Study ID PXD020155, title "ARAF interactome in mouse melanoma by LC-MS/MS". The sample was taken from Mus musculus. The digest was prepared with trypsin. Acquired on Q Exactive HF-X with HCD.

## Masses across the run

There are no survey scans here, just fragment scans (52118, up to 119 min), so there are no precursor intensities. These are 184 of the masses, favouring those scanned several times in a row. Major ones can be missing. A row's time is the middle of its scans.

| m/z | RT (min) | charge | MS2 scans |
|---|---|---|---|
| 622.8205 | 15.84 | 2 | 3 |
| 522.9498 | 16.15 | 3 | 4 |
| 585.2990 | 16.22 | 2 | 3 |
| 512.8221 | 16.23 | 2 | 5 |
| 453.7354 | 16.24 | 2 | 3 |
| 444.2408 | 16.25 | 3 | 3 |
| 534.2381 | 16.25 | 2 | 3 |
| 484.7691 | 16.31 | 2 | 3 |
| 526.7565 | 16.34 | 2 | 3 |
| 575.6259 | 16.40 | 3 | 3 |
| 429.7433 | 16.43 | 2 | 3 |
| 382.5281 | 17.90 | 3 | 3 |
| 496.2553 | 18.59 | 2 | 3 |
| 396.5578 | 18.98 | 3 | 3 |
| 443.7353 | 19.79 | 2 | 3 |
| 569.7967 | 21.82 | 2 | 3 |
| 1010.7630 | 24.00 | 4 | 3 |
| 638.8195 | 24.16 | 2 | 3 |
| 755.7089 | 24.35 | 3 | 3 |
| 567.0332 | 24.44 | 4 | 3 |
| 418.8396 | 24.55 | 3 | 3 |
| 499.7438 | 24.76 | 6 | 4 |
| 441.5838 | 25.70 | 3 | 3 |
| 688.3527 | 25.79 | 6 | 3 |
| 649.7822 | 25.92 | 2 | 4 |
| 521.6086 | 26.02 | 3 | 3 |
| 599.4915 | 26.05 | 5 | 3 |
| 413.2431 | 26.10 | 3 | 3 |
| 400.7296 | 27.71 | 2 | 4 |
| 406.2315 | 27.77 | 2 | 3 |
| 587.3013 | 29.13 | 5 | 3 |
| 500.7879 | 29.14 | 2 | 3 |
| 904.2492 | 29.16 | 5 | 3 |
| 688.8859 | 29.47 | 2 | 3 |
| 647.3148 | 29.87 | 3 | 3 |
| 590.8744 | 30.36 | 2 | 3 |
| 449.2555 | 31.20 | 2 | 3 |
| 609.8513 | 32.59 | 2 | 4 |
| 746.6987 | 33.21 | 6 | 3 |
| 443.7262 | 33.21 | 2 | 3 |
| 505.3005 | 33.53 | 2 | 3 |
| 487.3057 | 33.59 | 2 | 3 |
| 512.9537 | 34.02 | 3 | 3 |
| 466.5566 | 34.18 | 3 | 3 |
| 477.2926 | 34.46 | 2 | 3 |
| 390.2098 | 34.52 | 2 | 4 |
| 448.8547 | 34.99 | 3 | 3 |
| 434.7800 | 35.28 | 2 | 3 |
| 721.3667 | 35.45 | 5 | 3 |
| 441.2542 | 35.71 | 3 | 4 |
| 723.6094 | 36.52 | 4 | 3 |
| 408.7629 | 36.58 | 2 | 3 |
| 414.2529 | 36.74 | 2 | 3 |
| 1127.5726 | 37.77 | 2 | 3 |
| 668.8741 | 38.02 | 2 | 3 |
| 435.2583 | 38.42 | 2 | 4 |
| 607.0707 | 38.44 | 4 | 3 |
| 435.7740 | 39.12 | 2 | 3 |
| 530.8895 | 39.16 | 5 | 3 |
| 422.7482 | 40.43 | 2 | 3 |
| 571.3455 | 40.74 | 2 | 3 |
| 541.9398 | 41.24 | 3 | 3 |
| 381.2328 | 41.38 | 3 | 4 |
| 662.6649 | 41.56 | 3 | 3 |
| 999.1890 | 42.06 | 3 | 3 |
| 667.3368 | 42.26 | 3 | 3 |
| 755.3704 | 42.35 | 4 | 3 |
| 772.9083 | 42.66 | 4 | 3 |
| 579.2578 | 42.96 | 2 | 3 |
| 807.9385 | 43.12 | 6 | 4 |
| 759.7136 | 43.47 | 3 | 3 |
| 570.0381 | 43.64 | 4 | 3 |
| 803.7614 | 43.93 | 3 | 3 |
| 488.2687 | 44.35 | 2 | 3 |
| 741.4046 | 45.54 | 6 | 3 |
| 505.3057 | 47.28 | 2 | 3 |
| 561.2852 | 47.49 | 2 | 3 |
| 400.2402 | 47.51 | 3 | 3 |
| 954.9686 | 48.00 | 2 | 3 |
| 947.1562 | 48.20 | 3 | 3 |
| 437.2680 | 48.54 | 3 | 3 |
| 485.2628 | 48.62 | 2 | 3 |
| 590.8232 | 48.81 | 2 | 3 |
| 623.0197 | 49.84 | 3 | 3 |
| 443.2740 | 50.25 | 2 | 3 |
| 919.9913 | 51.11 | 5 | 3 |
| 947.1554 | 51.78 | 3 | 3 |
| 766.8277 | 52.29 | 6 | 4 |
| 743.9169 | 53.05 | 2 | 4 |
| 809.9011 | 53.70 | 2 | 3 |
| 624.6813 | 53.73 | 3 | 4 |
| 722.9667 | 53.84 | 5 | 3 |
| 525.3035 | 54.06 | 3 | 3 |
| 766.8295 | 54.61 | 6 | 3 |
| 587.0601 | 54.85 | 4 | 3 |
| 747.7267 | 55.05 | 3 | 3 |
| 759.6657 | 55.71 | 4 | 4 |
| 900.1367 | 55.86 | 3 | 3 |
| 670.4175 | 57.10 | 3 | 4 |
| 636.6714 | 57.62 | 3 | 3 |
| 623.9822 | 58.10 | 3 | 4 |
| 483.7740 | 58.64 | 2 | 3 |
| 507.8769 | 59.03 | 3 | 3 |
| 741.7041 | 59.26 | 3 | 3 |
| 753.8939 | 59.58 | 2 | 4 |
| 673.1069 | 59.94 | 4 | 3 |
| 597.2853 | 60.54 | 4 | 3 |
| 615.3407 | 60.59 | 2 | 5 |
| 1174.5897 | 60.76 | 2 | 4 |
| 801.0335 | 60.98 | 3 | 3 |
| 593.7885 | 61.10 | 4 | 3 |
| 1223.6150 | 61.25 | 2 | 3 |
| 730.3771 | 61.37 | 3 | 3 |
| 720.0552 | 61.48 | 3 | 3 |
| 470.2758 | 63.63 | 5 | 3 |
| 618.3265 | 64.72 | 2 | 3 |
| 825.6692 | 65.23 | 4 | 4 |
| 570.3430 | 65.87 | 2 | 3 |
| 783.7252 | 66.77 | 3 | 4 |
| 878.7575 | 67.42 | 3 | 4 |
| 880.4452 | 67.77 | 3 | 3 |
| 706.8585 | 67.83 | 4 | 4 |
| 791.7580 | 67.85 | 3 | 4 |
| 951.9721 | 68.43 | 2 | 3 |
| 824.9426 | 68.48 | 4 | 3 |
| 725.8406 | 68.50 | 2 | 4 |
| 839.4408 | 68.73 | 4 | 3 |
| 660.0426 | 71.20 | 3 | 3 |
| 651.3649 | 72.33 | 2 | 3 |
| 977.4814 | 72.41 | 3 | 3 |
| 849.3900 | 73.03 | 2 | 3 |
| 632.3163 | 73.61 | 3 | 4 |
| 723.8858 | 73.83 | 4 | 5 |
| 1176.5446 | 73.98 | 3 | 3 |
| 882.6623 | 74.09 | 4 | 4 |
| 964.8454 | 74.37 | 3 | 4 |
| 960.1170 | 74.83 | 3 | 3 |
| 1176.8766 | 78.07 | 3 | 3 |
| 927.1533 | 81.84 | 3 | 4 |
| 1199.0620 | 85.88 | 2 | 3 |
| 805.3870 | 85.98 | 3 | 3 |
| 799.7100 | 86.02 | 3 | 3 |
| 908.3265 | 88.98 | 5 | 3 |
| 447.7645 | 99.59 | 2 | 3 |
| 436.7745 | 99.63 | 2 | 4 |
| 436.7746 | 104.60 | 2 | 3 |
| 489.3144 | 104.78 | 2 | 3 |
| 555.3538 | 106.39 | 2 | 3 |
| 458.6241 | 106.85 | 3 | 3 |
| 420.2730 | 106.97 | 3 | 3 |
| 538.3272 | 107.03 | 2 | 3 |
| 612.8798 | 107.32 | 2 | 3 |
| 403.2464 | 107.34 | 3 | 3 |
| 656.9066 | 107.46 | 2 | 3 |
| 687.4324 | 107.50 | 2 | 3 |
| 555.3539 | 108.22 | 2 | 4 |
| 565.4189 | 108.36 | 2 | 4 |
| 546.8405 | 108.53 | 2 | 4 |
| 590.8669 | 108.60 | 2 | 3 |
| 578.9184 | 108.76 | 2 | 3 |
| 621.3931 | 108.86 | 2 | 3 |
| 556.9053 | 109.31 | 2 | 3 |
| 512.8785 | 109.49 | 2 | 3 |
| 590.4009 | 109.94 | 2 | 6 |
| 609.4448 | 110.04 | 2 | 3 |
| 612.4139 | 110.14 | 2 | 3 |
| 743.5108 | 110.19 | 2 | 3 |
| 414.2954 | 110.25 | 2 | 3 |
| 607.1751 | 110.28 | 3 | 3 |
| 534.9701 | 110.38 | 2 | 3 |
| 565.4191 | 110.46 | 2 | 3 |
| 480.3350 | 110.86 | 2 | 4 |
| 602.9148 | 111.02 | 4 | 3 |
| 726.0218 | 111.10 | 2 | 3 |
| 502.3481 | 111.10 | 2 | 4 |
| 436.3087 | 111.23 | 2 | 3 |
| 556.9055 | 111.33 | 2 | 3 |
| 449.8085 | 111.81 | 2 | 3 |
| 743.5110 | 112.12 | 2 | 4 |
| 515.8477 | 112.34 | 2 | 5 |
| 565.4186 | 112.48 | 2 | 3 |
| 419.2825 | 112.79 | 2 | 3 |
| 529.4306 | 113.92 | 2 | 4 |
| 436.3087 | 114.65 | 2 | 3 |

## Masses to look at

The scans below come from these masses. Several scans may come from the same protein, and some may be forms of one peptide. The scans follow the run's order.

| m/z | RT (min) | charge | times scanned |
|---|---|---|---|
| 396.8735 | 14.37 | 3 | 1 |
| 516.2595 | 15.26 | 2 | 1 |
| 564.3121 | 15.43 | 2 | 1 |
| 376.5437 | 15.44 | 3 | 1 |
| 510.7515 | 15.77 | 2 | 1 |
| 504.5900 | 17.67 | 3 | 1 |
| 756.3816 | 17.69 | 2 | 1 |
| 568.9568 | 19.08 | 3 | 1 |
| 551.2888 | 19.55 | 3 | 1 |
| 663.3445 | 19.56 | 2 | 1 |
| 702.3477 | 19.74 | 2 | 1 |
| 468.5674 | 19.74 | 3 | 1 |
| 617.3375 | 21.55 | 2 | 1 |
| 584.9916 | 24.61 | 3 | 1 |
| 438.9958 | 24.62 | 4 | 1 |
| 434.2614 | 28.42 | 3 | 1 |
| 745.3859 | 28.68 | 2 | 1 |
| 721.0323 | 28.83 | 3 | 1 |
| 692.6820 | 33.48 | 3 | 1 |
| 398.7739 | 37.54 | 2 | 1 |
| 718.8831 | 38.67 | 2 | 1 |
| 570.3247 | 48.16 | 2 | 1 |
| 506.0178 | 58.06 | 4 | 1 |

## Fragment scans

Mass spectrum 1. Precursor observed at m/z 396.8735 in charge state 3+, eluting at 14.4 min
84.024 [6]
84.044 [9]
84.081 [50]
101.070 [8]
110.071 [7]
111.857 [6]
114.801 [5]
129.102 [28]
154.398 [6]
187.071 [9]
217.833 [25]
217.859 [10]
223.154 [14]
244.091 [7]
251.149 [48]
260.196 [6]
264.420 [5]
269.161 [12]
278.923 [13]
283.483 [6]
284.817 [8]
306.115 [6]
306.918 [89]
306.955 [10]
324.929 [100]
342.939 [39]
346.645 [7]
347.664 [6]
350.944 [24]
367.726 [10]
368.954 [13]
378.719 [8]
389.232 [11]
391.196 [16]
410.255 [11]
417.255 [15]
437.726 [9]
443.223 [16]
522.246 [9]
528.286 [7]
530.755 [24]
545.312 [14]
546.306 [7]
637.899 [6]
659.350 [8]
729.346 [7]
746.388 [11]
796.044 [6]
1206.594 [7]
What each peak is: 84.044 -> imm(E-H2O), 84.081 -> imm(K-NH3), 101.070 -> imm(Q), 129.102 -> y1-H2O, 391.196 -> precursor-NH3^3+, 417.255 -> y3, 437.726 -> y8^2+, 443.223 -> b5, 522.246 -> y10-NH3^2+, 528.286 -> y4-NH3, 530.755 -> y10^2+, 545.312 -> y4, 659.350 -> y5, 746.388 -> y6
Peptide: KGEGASNQNRK
Confidence in the match: 99%

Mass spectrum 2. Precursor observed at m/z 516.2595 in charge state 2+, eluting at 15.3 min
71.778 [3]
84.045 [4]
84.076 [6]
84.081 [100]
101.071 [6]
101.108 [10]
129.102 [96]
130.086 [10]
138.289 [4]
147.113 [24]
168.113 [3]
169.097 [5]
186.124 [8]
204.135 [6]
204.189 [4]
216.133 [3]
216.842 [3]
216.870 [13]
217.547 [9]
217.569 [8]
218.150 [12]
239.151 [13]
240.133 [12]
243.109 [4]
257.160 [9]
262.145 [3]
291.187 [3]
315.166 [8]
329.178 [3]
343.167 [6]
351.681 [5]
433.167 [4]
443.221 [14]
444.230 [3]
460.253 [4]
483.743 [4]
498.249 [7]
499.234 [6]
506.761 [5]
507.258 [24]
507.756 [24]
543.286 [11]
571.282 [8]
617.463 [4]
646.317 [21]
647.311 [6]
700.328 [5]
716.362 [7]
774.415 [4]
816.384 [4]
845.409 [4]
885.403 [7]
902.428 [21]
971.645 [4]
What each peak is: 84.045 -> imm(E-H2O), 84.081 -> imm(K-NH3), 101.071 -> imm(Q), 101.108 -> a1, 129.102 -> y1-H2O, 130.086 -> y1-NH3, 147.113 -> y1, 186.124 -> y2-H2O, 204.135 -> y2, 216.133 -> b2, 315.166 -> y3-NH3, 507.258 -> precursor-H2O^2+, 507.756 -> precursor-H2O^2+ isotope, 543.286 -> y5, 700.328 -> b7, 816.384 -> y8, 885.403 -> b9
Peptide: KSEGSPNQGK
Confidence in the match: 99%

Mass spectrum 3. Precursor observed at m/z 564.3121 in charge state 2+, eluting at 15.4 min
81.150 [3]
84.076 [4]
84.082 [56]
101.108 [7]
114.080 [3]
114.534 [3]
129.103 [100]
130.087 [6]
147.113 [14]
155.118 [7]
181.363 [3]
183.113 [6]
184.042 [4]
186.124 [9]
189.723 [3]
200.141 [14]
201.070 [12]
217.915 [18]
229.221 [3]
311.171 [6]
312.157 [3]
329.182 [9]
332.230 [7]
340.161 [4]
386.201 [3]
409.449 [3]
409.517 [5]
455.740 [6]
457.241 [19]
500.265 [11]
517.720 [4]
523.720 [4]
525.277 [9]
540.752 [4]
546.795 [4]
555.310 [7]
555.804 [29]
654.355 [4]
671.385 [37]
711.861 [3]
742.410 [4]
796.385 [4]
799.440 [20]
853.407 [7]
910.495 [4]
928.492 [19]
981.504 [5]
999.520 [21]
What each peak is: 84.082 -> imm(K-NH3), 101.108 -> a1, 129.103 -> y1-H2O, 130.087 -> y1-NH3, 147.113 -> y1, 183.113 -> b2-NH3, 186.124 -> int. GK, 200.141 -> b2, 311.171 -> b3-H2O, 312.157 -> b3-NH3, 329.182 -> b3, 332.230 -> y3, 340.161 -> int. PNQ, 386.201 -> b4, 455.740 -> y9-H2O^2+, 457.241 -> b5, 500.265 -> y10^2+, 525.277 -> int. PNQGK, 555.310 -> precursor-H2O^2+, 555.804 -> precursor-NH3^2+, 654.355 -> y6-NH3, 671.385 -> y6, 742.410 -> y7, 796.385 -> b8, 799.440 -> y8, 853.407 -> b9, 928.492 -> y9, 981.504 -> b10, 999.520 -> y10
Peptide: KAEGAPNQGKK
Confidence in the match: 99%

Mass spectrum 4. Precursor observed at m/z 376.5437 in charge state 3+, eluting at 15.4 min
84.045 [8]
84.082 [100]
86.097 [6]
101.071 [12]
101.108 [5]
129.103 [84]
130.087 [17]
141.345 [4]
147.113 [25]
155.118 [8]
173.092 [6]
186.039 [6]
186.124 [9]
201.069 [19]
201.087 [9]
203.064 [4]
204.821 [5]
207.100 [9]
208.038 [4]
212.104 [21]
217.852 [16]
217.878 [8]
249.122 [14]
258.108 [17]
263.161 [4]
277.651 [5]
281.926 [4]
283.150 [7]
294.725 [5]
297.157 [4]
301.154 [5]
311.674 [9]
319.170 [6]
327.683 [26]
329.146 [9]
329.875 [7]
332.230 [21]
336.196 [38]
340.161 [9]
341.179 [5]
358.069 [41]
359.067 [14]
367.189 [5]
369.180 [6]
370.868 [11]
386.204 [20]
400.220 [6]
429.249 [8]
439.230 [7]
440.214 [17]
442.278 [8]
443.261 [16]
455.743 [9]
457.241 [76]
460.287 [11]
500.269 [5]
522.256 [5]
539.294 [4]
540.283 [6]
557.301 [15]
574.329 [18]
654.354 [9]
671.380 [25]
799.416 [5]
Same neutral mass as scan 3, in a different charge state and at about the same time. The peaks in common include scan 3's b4, b5, y1, y3, y6 and y10^2+.
What each peak is: 84.045 -> imm(E-H2O), 84.082 -> imm(K-NH3), 101.071 -> imm(Q), 101.108 -> a1, 129.103 -> y1-H2O, 130.087 -> y1-NH3, 147.113 -> y1, 173.092 -> int. AE-CO, 186.124 -> int. GK, 201.087 -> int. AE, 212.104 -> int. PN, 258.108 -> int. AEG, 277.651 -> b6^2+, 327.683 -> y6-NH3^2+, 329.146 -> int. AEGA, 332.230 -> y3, 336.196 -> y6^2+, 340.161 -> int. PNQ, 369.180 -> b4-NH3, 370.868 -> precursor-NH3^3+, 386.204 -> b4, 400.220 -> y8^2+, 429.249 -> a5, 439.230 -> b5-H2O, 440.214 -> b5-NH3, 442.278 -> y4-H2O, 443.261 -> y4-NH3, 455.743 -> y9-H2O^2+, 457.241 -> b5, 460.287 -> y4, 500.269 -> y10^2+, 557.301 -> y5-NH3, 574.329 -> y5, 654.354 -> y6-NH3, 671.380 -> y6
Peptide: KAEGAPNQGKK
Confidence in the match: 99%

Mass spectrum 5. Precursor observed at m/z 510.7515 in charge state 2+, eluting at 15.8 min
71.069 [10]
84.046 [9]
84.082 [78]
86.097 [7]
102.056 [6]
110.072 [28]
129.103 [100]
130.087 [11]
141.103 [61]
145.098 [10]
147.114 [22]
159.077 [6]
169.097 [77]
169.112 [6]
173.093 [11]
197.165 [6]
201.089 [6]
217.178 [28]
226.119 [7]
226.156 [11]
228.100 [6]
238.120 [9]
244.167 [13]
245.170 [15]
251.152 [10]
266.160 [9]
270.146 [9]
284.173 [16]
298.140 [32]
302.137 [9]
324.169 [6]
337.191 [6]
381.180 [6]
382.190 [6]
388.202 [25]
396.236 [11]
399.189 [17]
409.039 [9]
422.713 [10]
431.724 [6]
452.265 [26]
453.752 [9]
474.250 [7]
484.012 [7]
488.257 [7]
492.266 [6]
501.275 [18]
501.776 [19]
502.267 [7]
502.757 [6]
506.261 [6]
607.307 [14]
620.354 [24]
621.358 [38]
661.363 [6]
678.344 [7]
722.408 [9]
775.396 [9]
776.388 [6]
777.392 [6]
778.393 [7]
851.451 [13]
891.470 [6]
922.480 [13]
What each peak is: 84.046 -> imm(Q-NH3), 84.082 -> imm(K-NH3), 129.103 -> y1-H2O, 130.087 -> y1-NH3, 147.114 -> y1, 159.077 -> b2, 228.100 -> b3-H2O, 388.202 -> y8^2+, 422.713 -> y9-H2O^2+, 431.724 -> y9^2+, 506.261 -> y5, 607.307 -> y6, 678.344 -> y7, 775.396 -> y8
Peptide: ASSPATSSQGK
Confidence in the match: 90%

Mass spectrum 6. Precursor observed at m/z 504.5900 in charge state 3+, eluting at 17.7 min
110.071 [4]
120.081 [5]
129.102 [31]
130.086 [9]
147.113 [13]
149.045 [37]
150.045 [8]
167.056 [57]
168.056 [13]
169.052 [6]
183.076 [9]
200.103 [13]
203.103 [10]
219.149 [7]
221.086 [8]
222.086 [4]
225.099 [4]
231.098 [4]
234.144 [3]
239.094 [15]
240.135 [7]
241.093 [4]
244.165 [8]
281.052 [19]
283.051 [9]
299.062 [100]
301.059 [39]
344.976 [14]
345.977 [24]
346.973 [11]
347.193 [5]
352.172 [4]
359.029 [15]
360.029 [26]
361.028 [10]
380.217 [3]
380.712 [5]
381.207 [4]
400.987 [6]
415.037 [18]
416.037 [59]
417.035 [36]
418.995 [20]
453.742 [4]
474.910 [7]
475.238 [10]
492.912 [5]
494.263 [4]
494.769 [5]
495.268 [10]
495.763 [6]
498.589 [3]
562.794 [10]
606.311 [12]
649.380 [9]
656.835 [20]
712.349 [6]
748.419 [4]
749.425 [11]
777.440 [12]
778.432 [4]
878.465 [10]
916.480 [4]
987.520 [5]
What each peak is: 110.071 -> imm(H), 129.102 -> y1-H2O, 130.086 -> y1-NH3, 147.113 -> y1, 183.076 -> b2-NH3, 200.103 -> b2, 347.193 -> y3, 494.263 -> y9^2+, 494.769 -> y9^2+ isotope, 498.589 -> precursor-H2O^3+, 562.794 -> y10^2+, 606.311 -> y11^2+, 656.835 -> y12^2+, 712.349 -> y13-NH3^2+, 916.480 -> y8, 987.520 -> y9
Peptide: AQTSHANLRADAEK
Confidence in the match: 90%

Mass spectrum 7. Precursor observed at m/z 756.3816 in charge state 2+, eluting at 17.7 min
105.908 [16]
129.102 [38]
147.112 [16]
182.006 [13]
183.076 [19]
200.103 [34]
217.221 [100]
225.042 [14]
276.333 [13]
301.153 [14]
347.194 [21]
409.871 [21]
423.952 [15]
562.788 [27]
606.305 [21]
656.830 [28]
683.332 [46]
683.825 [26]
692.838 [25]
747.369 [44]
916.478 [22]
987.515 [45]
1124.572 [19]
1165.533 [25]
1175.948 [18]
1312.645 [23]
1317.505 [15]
Same neutral mass as scan 6, at another charge and at about the same time. The peaks in common include scan 6's b2, y1, y3, y8, y9, y10^2+, y11^2+ and y12^2+.
What each peak is: 129.102 -> y1-H2O, 147.112 -> y1, 183.076 -> b2-NH3, 200.103 -> b2, 301.153 -> b3, 347.194 -> y3, 562.788 -> y10^2+, 606.305 -> y11^2+, 656.830 -> y12^2+, 683.332 -> b13^2+, 747.369 -> precursor-H2O^2+, 916.478 -> y8, 987.515 -> y9, 1124.572 -> y10, 1312.645 -> y12
Peptide: AQTSHANLRADAEK
Confidence in the match: 99%

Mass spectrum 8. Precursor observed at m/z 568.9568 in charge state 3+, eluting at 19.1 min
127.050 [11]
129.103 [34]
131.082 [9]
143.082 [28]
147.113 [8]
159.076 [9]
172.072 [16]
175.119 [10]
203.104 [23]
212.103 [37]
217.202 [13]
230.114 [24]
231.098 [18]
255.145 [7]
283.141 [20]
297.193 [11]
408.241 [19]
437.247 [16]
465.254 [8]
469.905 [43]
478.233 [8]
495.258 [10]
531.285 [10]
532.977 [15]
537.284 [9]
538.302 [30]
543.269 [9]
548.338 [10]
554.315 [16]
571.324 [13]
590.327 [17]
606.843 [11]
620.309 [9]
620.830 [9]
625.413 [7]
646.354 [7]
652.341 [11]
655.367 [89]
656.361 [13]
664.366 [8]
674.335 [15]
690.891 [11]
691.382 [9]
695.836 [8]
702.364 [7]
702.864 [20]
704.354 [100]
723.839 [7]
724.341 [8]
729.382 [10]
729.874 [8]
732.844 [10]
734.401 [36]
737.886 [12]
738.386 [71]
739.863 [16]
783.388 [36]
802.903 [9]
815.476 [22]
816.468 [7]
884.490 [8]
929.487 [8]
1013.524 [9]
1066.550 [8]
What each peak is: 129.103 -> y1-H2O, 147.113 -> y1, 203.104 -> a2, 231.098 -> b2, 702.364 -> y11^2+, 737.886 -> y12^2+
Peptide: TEATLEDEQTRRQK
Confidence in the match: 90%

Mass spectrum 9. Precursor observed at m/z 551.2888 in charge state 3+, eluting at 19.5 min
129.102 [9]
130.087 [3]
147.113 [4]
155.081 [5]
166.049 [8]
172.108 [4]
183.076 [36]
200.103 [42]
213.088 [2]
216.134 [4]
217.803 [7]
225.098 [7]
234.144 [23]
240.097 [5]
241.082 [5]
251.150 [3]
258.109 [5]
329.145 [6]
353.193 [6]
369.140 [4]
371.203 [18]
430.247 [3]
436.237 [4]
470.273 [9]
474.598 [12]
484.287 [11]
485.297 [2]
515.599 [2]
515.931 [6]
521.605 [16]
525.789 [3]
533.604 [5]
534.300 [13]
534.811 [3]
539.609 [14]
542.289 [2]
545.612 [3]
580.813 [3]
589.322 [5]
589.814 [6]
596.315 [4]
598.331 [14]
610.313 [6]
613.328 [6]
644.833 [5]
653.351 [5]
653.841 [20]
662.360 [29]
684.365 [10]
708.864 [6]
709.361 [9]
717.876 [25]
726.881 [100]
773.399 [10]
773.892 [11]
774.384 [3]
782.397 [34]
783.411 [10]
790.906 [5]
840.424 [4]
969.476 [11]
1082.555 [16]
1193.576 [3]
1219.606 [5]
What each peak is: 129.102 -> y1-H2O, 130.087 -> y1-NH3, 147.113 -> y1, 172.108 -> a2, 183.076 -> b2-NH3, 200.103 -> b2, 216.134 -> y2-H2O, 225.098 -> int. HS, 234.144 -> y2, 240.097 -> int. QE-H2O, 251.150 -> int. LH, 258.109 -> int. QE, 329.145 -> b3, 353.193 -> y3-H2O, 371.203 -> y3, 470.273 -> y8^2+, 484.287 -> y4, 525.789 -> y9-NH3^2+, 534.300 -> y9^2+, 545.612 -> precursor-NH3^3+, 589.322 -> y10-H2O^2+, 589.814 -> y10-NH3^2+, 598.331 -> y10^2+, 613.328 -> y5, 653.351 -> y11-H2O^2+, 653.841 -> y11-NH3^2+, 662.360 -> y11^2+, 684.365 -> y6, 717.876 -> y12-H2O^2+, 726.881 -> y12^2+, 782.397 -> y13-NH3^2+, 790.906 -> y13^2+
Peptide: AQEQQQRVAELHSK
Confidence in the match: 99%

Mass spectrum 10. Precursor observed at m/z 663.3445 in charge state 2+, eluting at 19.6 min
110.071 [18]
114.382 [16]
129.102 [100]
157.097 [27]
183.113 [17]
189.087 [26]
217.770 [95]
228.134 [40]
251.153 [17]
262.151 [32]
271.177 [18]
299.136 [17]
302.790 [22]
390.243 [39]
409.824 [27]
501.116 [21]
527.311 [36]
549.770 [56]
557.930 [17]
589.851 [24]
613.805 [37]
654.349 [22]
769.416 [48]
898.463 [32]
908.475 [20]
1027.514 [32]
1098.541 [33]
What each peak is: 110.071 -> imm(H), 129.102 -> a2, 157.097 -> b2, 228.134 -> b3, 262.151 -> y2, 390.243 -> y3, 527.311 -> y4, 549.770 -> y9^2+, 613.805 -> y11^2+, 654.349 -> precursor-H2O^2+, 769.416 -> y6, 898.463 -> y7, 1027.514 -> y8, 1098.541 -> y9
Peptide: VGAAEEELHKSR
Confidence in the match: 99%

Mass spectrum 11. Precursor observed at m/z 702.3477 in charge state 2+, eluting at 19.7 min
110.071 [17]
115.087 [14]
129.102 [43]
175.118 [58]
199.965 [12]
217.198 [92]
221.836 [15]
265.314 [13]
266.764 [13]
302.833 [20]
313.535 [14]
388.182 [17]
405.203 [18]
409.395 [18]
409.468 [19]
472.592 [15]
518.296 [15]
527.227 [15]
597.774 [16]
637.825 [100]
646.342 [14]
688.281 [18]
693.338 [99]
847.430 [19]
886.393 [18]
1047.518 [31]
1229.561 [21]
What each peak is: 175.118 -> y1, 388.182 -> y3-NH3, 405.203 -> y3, 518.296 -> y4, 637.825 -> y11^2+, 646.342 -> y5, 693.338 -> precursor-H2O^2+, 847.430 -> y7, 886.393 -> b8, 1047.518 -> y9, 1229.561 -> b11
Peptide: EARAENSQLTER
Confidence in the match: 99%

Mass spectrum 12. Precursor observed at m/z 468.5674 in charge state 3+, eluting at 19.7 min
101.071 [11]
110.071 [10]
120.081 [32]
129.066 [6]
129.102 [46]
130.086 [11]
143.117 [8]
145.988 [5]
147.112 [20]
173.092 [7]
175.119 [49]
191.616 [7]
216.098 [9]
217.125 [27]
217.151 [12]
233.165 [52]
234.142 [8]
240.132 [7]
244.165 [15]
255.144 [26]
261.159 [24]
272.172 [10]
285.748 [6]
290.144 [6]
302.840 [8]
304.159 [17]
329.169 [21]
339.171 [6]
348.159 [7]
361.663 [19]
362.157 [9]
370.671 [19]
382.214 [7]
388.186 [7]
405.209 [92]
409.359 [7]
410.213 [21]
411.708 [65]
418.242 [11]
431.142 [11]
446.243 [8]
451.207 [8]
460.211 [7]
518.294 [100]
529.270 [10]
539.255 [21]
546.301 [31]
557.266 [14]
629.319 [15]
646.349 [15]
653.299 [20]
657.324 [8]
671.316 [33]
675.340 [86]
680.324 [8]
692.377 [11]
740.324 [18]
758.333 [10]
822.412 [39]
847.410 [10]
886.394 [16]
Same neutral mass as scan 11, at another charge and at about the same time. The peaks in common include scan 11's b8, y1, y3, y4 and y5.
What each peak is: 101.071 -> imm(Q), 173.092 -> a2, 175.119 -> y1, 304.159 -> y2, 339.171 -> b3-H2O, 370.671 -> b7-H2O^2+, 388.186 -> y3-NH3, 405.209 -> y3, 410.213 -> b4-H2O, 518.294 -> y4, 529.270 -> a5, 539.255 -> b5-H2O, 557.266 -> b5, 629.319 -> y5-NH3, 646.349 -> y5, 653.299 -> b6-H2O, 671.316 -> b6, 740.324 -> b7-H2O, 758.333 -> b7, 847.410 -> y7, 886.394 -> b8
Peptide: EARAENSQLTER
Confidence in the match: 99%

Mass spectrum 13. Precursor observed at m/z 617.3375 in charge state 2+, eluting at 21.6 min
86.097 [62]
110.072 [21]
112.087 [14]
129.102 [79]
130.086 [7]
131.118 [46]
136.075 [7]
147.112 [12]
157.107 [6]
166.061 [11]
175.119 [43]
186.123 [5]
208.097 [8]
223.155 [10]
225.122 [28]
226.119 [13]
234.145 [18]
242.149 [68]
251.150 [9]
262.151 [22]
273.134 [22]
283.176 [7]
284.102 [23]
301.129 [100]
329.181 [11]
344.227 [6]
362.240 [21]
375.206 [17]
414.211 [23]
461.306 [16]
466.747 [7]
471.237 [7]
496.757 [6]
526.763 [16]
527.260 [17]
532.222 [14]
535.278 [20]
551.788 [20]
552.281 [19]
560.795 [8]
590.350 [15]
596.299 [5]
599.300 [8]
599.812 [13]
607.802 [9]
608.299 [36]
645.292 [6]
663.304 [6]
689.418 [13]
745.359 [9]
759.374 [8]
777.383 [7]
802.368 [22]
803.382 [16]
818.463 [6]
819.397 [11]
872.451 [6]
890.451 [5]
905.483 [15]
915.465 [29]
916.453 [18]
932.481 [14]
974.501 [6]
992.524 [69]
What each peak is: 86.097 -> imm(L/I), 129.102 -> y1-H2O, 130.086 -> y1-NH3, 147.112 -> y1, 225.122 -> b2-NH3, 234.145 -> y2, 242.149 -> b2, 329.181 -> b3, 344.227 -> y3-H2O, 362.240 -> y3, 461.306 -> y4, 535.278 -> b10-H2O^2+, 551.788 -> y10-H2O^2+, 552.281 -> y10-NH3^2+, 560.795 -> y10^2+, 590.350 -> y5, 689.418 -> y6, 818.463 -> y7, 992.524 -> y9
Peptide: LQSSEVEVKSK
Confidence in the match: 99%

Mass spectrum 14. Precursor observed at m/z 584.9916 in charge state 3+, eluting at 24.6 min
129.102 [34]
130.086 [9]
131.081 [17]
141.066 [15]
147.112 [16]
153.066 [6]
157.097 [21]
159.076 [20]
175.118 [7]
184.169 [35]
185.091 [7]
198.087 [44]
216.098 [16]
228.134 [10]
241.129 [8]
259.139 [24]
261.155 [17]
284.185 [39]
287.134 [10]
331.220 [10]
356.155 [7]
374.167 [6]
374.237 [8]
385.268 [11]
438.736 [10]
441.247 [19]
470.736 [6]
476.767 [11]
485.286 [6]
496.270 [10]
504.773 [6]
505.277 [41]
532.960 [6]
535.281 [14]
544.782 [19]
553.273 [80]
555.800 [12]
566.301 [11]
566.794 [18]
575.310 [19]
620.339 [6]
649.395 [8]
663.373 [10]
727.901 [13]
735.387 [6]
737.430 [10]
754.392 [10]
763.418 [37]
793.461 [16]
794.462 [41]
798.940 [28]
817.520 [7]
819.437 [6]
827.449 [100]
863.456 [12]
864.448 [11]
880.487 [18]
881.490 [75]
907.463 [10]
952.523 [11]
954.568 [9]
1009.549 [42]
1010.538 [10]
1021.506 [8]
Against scan 10, this peptide measures about 427.28 Da heavier. The peaks in common include that scan's b2 and b3. Moved by the same mass, divided by the ion's charge: that scan's y3 to 817.520 (y7 here), y9^2+ to 763.418 (y13^2+ here), y11^2+ to 827.449 (y15^2+ here).
What each peak is: 129.102 -> a2, 130.086 -> y1-NH3, 147.112 -> y1, 157.097 -> b2, 228.134 -> b3, 532.960 -> y14^3+, 663.373 -> y11^2+, 727.901 -> y12^2+, 754.392 -> b14^2+, 763.418 -> y13^2+, 798.940 -> y14^2+, 817.520 -> y7, 827.449 -> y15^2+
Peptide: VGAAEEELHKSRVTVK
Confidence in the match: 99%

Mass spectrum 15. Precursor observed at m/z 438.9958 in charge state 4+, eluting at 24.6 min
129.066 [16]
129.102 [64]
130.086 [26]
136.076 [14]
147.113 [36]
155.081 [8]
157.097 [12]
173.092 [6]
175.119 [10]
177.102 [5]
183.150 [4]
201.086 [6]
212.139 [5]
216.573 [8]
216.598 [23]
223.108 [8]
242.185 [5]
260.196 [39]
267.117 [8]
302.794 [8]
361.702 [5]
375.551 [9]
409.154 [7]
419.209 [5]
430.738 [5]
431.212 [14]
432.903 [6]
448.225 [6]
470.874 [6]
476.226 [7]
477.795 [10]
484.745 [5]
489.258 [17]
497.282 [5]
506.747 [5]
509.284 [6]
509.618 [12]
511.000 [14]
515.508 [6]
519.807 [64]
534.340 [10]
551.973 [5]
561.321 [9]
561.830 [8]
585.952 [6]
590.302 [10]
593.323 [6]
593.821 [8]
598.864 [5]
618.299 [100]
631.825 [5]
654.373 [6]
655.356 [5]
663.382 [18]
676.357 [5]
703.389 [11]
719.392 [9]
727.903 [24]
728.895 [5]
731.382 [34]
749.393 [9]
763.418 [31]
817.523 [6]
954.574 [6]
Same neutral mass as scan 14, in a different charge state and at about the same time. Recurring here: scan 14's b2, y1, y7, y11^2+, y12^2+ and y13^2+.
What each peak is: 129.102 -> a2, 130.086 -> y1-NH3, 147.113 -> y1, 157.097 -> b2, 477.795 -> y8^2+, 509.284 -> y13^3+, 534.340 -> y9^2+, 551.973 -> y15^3+, 598.864 -> y10^2+, 654.373 -> y11-H2O^2+, 663.382 -> y11^2+, 719.392 -> y12-NH3^2+, 727.903 -> y12^2+, 763.418 -> y13^2+, 817.523 -> y7, 954.574 -> y8
Peptide: VGAAEEELHKSRVTVK
Confidence in the match: 99%

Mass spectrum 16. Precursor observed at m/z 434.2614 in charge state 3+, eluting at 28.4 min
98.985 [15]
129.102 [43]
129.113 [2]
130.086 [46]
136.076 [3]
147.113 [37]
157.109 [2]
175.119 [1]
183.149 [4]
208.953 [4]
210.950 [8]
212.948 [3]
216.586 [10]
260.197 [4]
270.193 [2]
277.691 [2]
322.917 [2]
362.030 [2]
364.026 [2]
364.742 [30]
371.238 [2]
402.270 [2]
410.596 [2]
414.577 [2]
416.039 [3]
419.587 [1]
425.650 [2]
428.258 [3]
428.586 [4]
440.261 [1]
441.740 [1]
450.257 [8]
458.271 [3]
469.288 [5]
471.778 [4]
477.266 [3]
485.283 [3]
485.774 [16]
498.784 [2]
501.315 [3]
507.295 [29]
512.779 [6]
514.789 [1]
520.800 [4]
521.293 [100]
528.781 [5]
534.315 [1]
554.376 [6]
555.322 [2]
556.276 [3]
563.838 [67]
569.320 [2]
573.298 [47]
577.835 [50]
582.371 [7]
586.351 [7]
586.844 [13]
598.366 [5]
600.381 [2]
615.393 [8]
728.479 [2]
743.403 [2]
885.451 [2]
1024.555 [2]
What each peak is: 129.102 -> y1-H2O, 129.113 -> a1, 130.086 -> y1-NH3, 147.113 -> y1, 260.197 -> y2, 270.193 -> b2, 364.742 -> y7^2+, 371.238 -> b3, 402.270 -> y4, 428.258 -> precursor-H2O^3+, 428.586 -> precursor-NH3^3+, 440.261 -> b4-H2O, 441.740 -> b8-NH3^2+, 450.257 -> b8^2+, 458.271 -> b4, 477.266 -> b9-NH3^2+, 485.774 -> b9^2+, 507.295 -> y10-H2O^2+, 512.779 -> b10-NH3^2+, 521.293 -> b10^2+, 556.276 -> b5-NH3, 563.838 -> y11-H2O^2+, 569.320 -> b11-NH3^2+, 573.298 -> b5, 577.835 -> b11^2+, 598.366 -> y6-NH3, 615.393 -> y6, 728.479 -> y7, 743.403 -> b7, 1024.555 -> b10-NH3
Peptide: RLTSDLGRAAIK
Confidence in the match: 99%

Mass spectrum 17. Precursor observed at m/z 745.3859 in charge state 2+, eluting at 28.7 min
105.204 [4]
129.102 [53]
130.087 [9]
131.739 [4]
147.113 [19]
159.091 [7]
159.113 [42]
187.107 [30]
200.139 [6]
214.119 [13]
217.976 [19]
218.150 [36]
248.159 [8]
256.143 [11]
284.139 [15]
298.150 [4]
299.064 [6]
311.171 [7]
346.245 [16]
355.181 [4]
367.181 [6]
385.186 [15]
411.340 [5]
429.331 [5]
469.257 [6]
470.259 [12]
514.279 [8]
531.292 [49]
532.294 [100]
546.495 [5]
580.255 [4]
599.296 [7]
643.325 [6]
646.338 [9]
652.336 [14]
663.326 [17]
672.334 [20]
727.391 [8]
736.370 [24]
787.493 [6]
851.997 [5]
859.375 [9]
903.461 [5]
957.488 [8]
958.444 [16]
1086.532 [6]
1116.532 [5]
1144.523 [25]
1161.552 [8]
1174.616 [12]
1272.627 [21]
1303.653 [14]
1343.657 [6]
What each peak is: 129.102 -> y1-H2O, 130.087 -> y1-NH3, 147.113 -> y1, 159.091 -> imm(W), 159.113 -> a2, 187.107 -> b2, 200.139 -> y2-H2O, 218.150 -> y2, 346.245 -> y3, 514.279 -> y8-H2O^2+, 643.325 -> y10-H2O^2+, 652.336 -> y10^2+, 663.326 -> b11-H2O^2+, 672.334 -> b11^2+, 736.370 -> precursor-H2O^2+, 787.493 -> y6, 859.375 -> b7, 958.444 -> b8, 1116.532 -> a9, 1144.523 -> b9, 1174.616 -> y9, 1272.627 -> b10, 1303.653 -> y10, 1343.657 -> b11
Peptide: SVEEEERVWKAK
Confidence in the match: 99%

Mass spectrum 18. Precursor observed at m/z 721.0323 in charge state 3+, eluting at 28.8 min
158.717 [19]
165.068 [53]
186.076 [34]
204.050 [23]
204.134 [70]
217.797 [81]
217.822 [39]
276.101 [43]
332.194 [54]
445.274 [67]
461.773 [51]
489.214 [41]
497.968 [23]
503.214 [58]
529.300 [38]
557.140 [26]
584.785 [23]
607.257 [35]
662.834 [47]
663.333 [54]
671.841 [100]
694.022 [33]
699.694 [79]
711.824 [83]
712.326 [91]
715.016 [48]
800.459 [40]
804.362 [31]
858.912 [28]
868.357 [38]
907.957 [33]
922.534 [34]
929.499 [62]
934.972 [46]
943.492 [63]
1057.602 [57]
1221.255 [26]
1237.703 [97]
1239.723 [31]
What each peak is: 204.134 -> y2, 276.101 -> b2, 332.194 -> y3, 445.274 -> y4, 503.214 -> b8^2+, 529.300 -> y9^2+, 699.694 -> precursor-CH4SO^3+, 715.016 -> precursor-H2O^3+, 800.459 -> y7, 804.362 -> b7-CH4SO, 858.912 -> b14^2+, 868.357 -> b7, 929.499 -> y8, 934.972 -> y16-NH3^2+, 943.492 -> y16^2+, 1057.602 -> y9
Peptide: M[Oxidation]QASYRDHVKEVQQLQGK
Confidence in the match: 99%

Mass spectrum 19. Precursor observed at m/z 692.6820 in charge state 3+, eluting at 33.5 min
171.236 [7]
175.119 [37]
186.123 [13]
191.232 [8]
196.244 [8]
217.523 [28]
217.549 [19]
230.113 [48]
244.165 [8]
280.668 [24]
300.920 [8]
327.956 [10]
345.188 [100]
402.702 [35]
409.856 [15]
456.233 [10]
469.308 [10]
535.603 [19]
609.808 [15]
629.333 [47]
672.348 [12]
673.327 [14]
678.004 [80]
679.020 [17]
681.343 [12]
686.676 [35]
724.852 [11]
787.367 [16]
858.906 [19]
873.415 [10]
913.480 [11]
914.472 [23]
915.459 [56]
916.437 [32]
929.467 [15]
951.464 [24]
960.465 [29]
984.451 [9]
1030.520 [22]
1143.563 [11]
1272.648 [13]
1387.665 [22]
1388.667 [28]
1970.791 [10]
What each peak is: 175.119 -> y1, 230.113 -> b2, 280.668 -> y4^2+, 345.188 -> y5^2+, 402.702 -> y6^2+, 456.233 -> b8-H2O^2+, 609.808 -> y10^2+, 672.348 -> y5-NH3, 686.676 -> precursor-H2O^3+, 724.852 -> y12^2+, 787.367 -> y6-NH3, 858.906 -> y14-NH3^2+, 873.415 -> b15^2+, 915.459 -> y15-NH3^2+, 929.467 -> b8, 951.464 -> b16^2+, 1030.520 -> b9, 1272.648 -> b11, 1387.665 -> b12, 1388.667 -> b12 isotope
Peptide: TQLERTEATLEDEQTRR
Confidence in the match: 99%

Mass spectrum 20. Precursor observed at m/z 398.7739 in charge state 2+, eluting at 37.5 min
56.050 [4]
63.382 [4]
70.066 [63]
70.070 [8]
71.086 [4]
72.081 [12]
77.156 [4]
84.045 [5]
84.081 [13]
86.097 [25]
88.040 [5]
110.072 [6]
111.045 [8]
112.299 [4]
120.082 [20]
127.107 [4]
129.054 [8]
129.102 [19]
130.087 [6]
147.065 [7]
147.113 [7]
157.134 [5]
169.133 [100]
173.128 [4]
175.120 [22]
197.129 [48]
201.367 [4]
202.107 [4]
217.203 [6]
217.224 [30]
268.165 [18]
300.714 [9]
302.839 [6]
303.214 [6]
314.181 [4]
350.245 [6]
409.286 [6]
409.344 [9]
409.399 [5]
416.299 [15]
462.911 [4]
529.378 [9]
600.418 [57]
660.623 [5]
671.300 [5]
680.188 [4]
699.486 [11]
What each peak is: 70.066 -> imm(P), 72.081 -> imm(V), 84.081 -> imm(K-NH3), 86.097 -> imm(L/I), 169.133 -> a2, 175.120 -> y1, 197.129 -> b2, 268.165 -> b3, 300.714 -> y5^2+, 303.214 -> y2, 350.245 -> y6^2+, 416.299 -> y3, 529.378 -> y4, 600.418 -> y5, 699.486 -> y6
Peptide: PVAILKR
Confidence in the match: 99%

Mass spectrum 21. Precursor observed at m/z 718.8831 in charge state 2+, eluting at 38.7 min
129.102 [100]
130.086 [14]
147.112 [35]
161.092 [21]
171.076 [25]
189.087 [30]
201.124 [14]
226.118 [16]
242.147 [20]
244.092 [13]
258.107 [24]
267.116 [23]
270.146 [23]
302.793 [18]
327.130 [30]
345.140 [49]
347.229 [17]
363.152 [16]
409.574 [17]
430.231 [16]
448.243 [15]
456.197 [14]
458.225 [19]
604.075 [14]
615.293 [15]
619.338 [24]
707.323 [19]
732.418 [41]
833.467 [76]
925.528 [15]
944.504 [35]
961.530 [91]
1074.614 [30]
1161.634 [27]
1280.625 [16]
What each peak is: 129.102 -> y1-H2O, 130.086 -> y1-NH3, 147.112 -> y1, 161.092 -> a2, 171.076 -> b2-H2O, 189.087 -> b2, 201.124 -> int. SI, 258.107 -> b3-H2O, 345.140 -> b4-H2O, 347.229 -> y3, 363.152 -> b4, 430.231 -> int. SIQT, 458.225 -> b5-H2O, 619.338 -> y6, 732.418 -> y7, 833.467 -> y8, 944.504 -> y9-NH3, 961.530 -> y9, 1074.614 -> y10, 1161.634 -> y11
Peptide: TSSSIQTLNSATVK
Confidence in the match: 99%

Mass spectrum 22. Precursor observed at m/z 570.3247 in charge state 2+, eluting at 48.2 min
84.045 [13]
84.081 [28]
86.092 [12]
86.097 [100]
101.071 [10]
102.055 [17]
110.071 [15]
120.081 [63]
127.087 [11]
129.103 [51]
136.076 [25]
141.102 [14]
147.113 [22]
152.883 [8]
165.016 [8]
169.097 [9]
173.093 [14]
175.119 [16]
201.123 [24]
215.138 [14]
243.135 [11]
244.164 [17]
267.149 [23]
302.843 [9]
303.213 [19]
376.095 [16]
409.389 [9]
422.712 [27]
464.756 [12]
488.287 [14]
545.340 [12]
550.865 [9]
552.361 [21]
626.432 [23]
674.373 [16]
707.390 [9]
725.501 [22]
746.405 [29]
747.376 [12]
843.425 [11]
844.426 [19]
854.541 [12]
What each peak is: none
Peptide: not identified

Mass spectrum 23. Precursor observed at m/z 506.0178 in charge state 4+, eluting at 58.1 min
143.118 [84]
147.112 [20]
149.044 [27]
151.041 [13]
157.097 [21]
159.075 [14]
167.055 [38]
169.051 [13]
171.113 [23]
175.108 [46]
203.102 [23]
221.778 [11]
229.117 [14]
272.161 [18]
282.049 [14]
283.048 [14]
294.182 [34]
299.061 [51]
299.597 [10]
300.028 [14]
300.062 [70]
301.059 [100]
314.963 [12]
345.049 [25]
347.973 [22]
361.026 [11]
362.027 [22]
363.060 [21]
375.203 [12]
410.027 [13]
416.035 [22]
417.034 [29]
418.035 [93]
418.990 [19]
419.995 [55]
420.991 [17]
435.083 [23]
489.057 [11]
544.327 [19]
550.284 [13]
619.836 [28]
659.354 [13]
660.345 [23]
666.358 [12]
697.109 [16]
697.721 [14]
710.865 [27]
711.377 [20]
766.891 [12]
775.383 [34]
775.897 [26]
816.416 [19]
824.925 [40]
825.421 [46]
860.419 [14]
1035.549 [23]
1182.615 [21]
What each peak is: 147.112 -> y1, 175.108 -> a2, 203.102 -> b2, 272.161 -> int. TGI, 294.182 -> y2, 544.327 -> y4, 550.284 -> y13^3+, 659.354 -> y5, 660.345 -> y10^2+, 710.865 -> y11^2+, 766.891 -> y12-NH3^2+, 775.383 -> y12^2+, 816.416 -> y13-NH3^2+, 824.925 -> y13^2+, 825.421 -> y13^2+ isotope, 1035.549 -> y8, 1182.615 -> y9
Peptide: TTGIVETHFTFKDLHFK
Confidence in the match: 99%

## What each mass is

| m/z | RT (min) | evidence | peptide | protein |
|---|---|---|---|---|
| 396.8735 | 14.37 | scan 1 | KGEGASNQNRK | Rrbp1 |
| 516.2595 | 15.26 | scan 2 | KSEGSPNQGK | Rrbp1 |
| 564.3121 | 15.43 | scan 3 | KAEGAPNQGKK | Rrbp1 |
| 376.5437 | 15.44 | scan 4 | KAEGAPNQGKK | Rrbp1 |
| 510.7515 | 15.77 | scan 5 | ASSPATSSQGK | Rrbp1 |
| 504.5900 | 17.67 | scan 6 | AQTSHANLRADAEK | Rrbp1 |
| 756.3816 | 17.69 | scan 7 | AQTSHANLRADAEK | Rrbp1 |
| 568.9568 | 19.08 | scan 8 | TEATLEDEQTRRQK | a variant or close relative of Rrbp1 |
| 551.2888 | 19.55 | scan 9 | AQEQQQRVAELHSK | Rrbp1 |
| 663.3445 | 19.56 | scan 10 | VGAAEEELHKSR | Rrbp1 |
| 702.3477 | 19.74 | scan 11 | EARAENSQLTER | Rrbp1 |
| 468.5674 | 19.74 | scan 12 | EARAENSQLTER | Rrbp1 |
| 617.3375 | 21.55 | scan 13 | LQSSEVEVKSK | Rrbp1 |
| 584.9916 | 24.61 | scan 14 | VGAAEEELHKSRVTVK | Rrbp1 |
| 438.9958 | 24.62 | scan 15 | VGAAEEELHKSRVTVK | Rrbp1 |
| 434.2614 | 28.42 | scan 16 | RLTSDLGRAAIK | Rrbp1 |
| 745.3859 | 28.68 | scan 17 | SVEEEERVWKAK | Rrbp1 |
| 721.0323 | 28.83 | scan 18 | M[Oxidation]QASYRDHVKEVQQLQGK | Rrbp1 |
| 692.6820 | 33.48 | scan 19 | TQLERTEATLEDEQTRR | a variant or close relative of Rrbp1 |
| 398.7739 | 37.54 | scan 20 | PVAILKR | Rrbp1 |
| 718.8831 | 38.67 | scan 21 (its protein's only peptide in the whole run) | TSSSIQTLNSATVK | Ifi203 (rests on one peptide) |
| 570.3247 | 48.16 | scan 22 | not assigned | - |
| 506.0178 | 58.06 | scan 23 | TTGIVETHFTFKDLHFK | Gnai2 (or a close relative) |

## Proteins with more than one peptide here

- Scans 1, 2, 3, 4, 5, 6, 7, 8, 9, 10, 11, 12, 13, 14, 15, 16, 17, 18, 19 and 20: 16 peptides of Ribosome-binding protein 1 (Rrbp1, Q99PL5) or of its close relatives.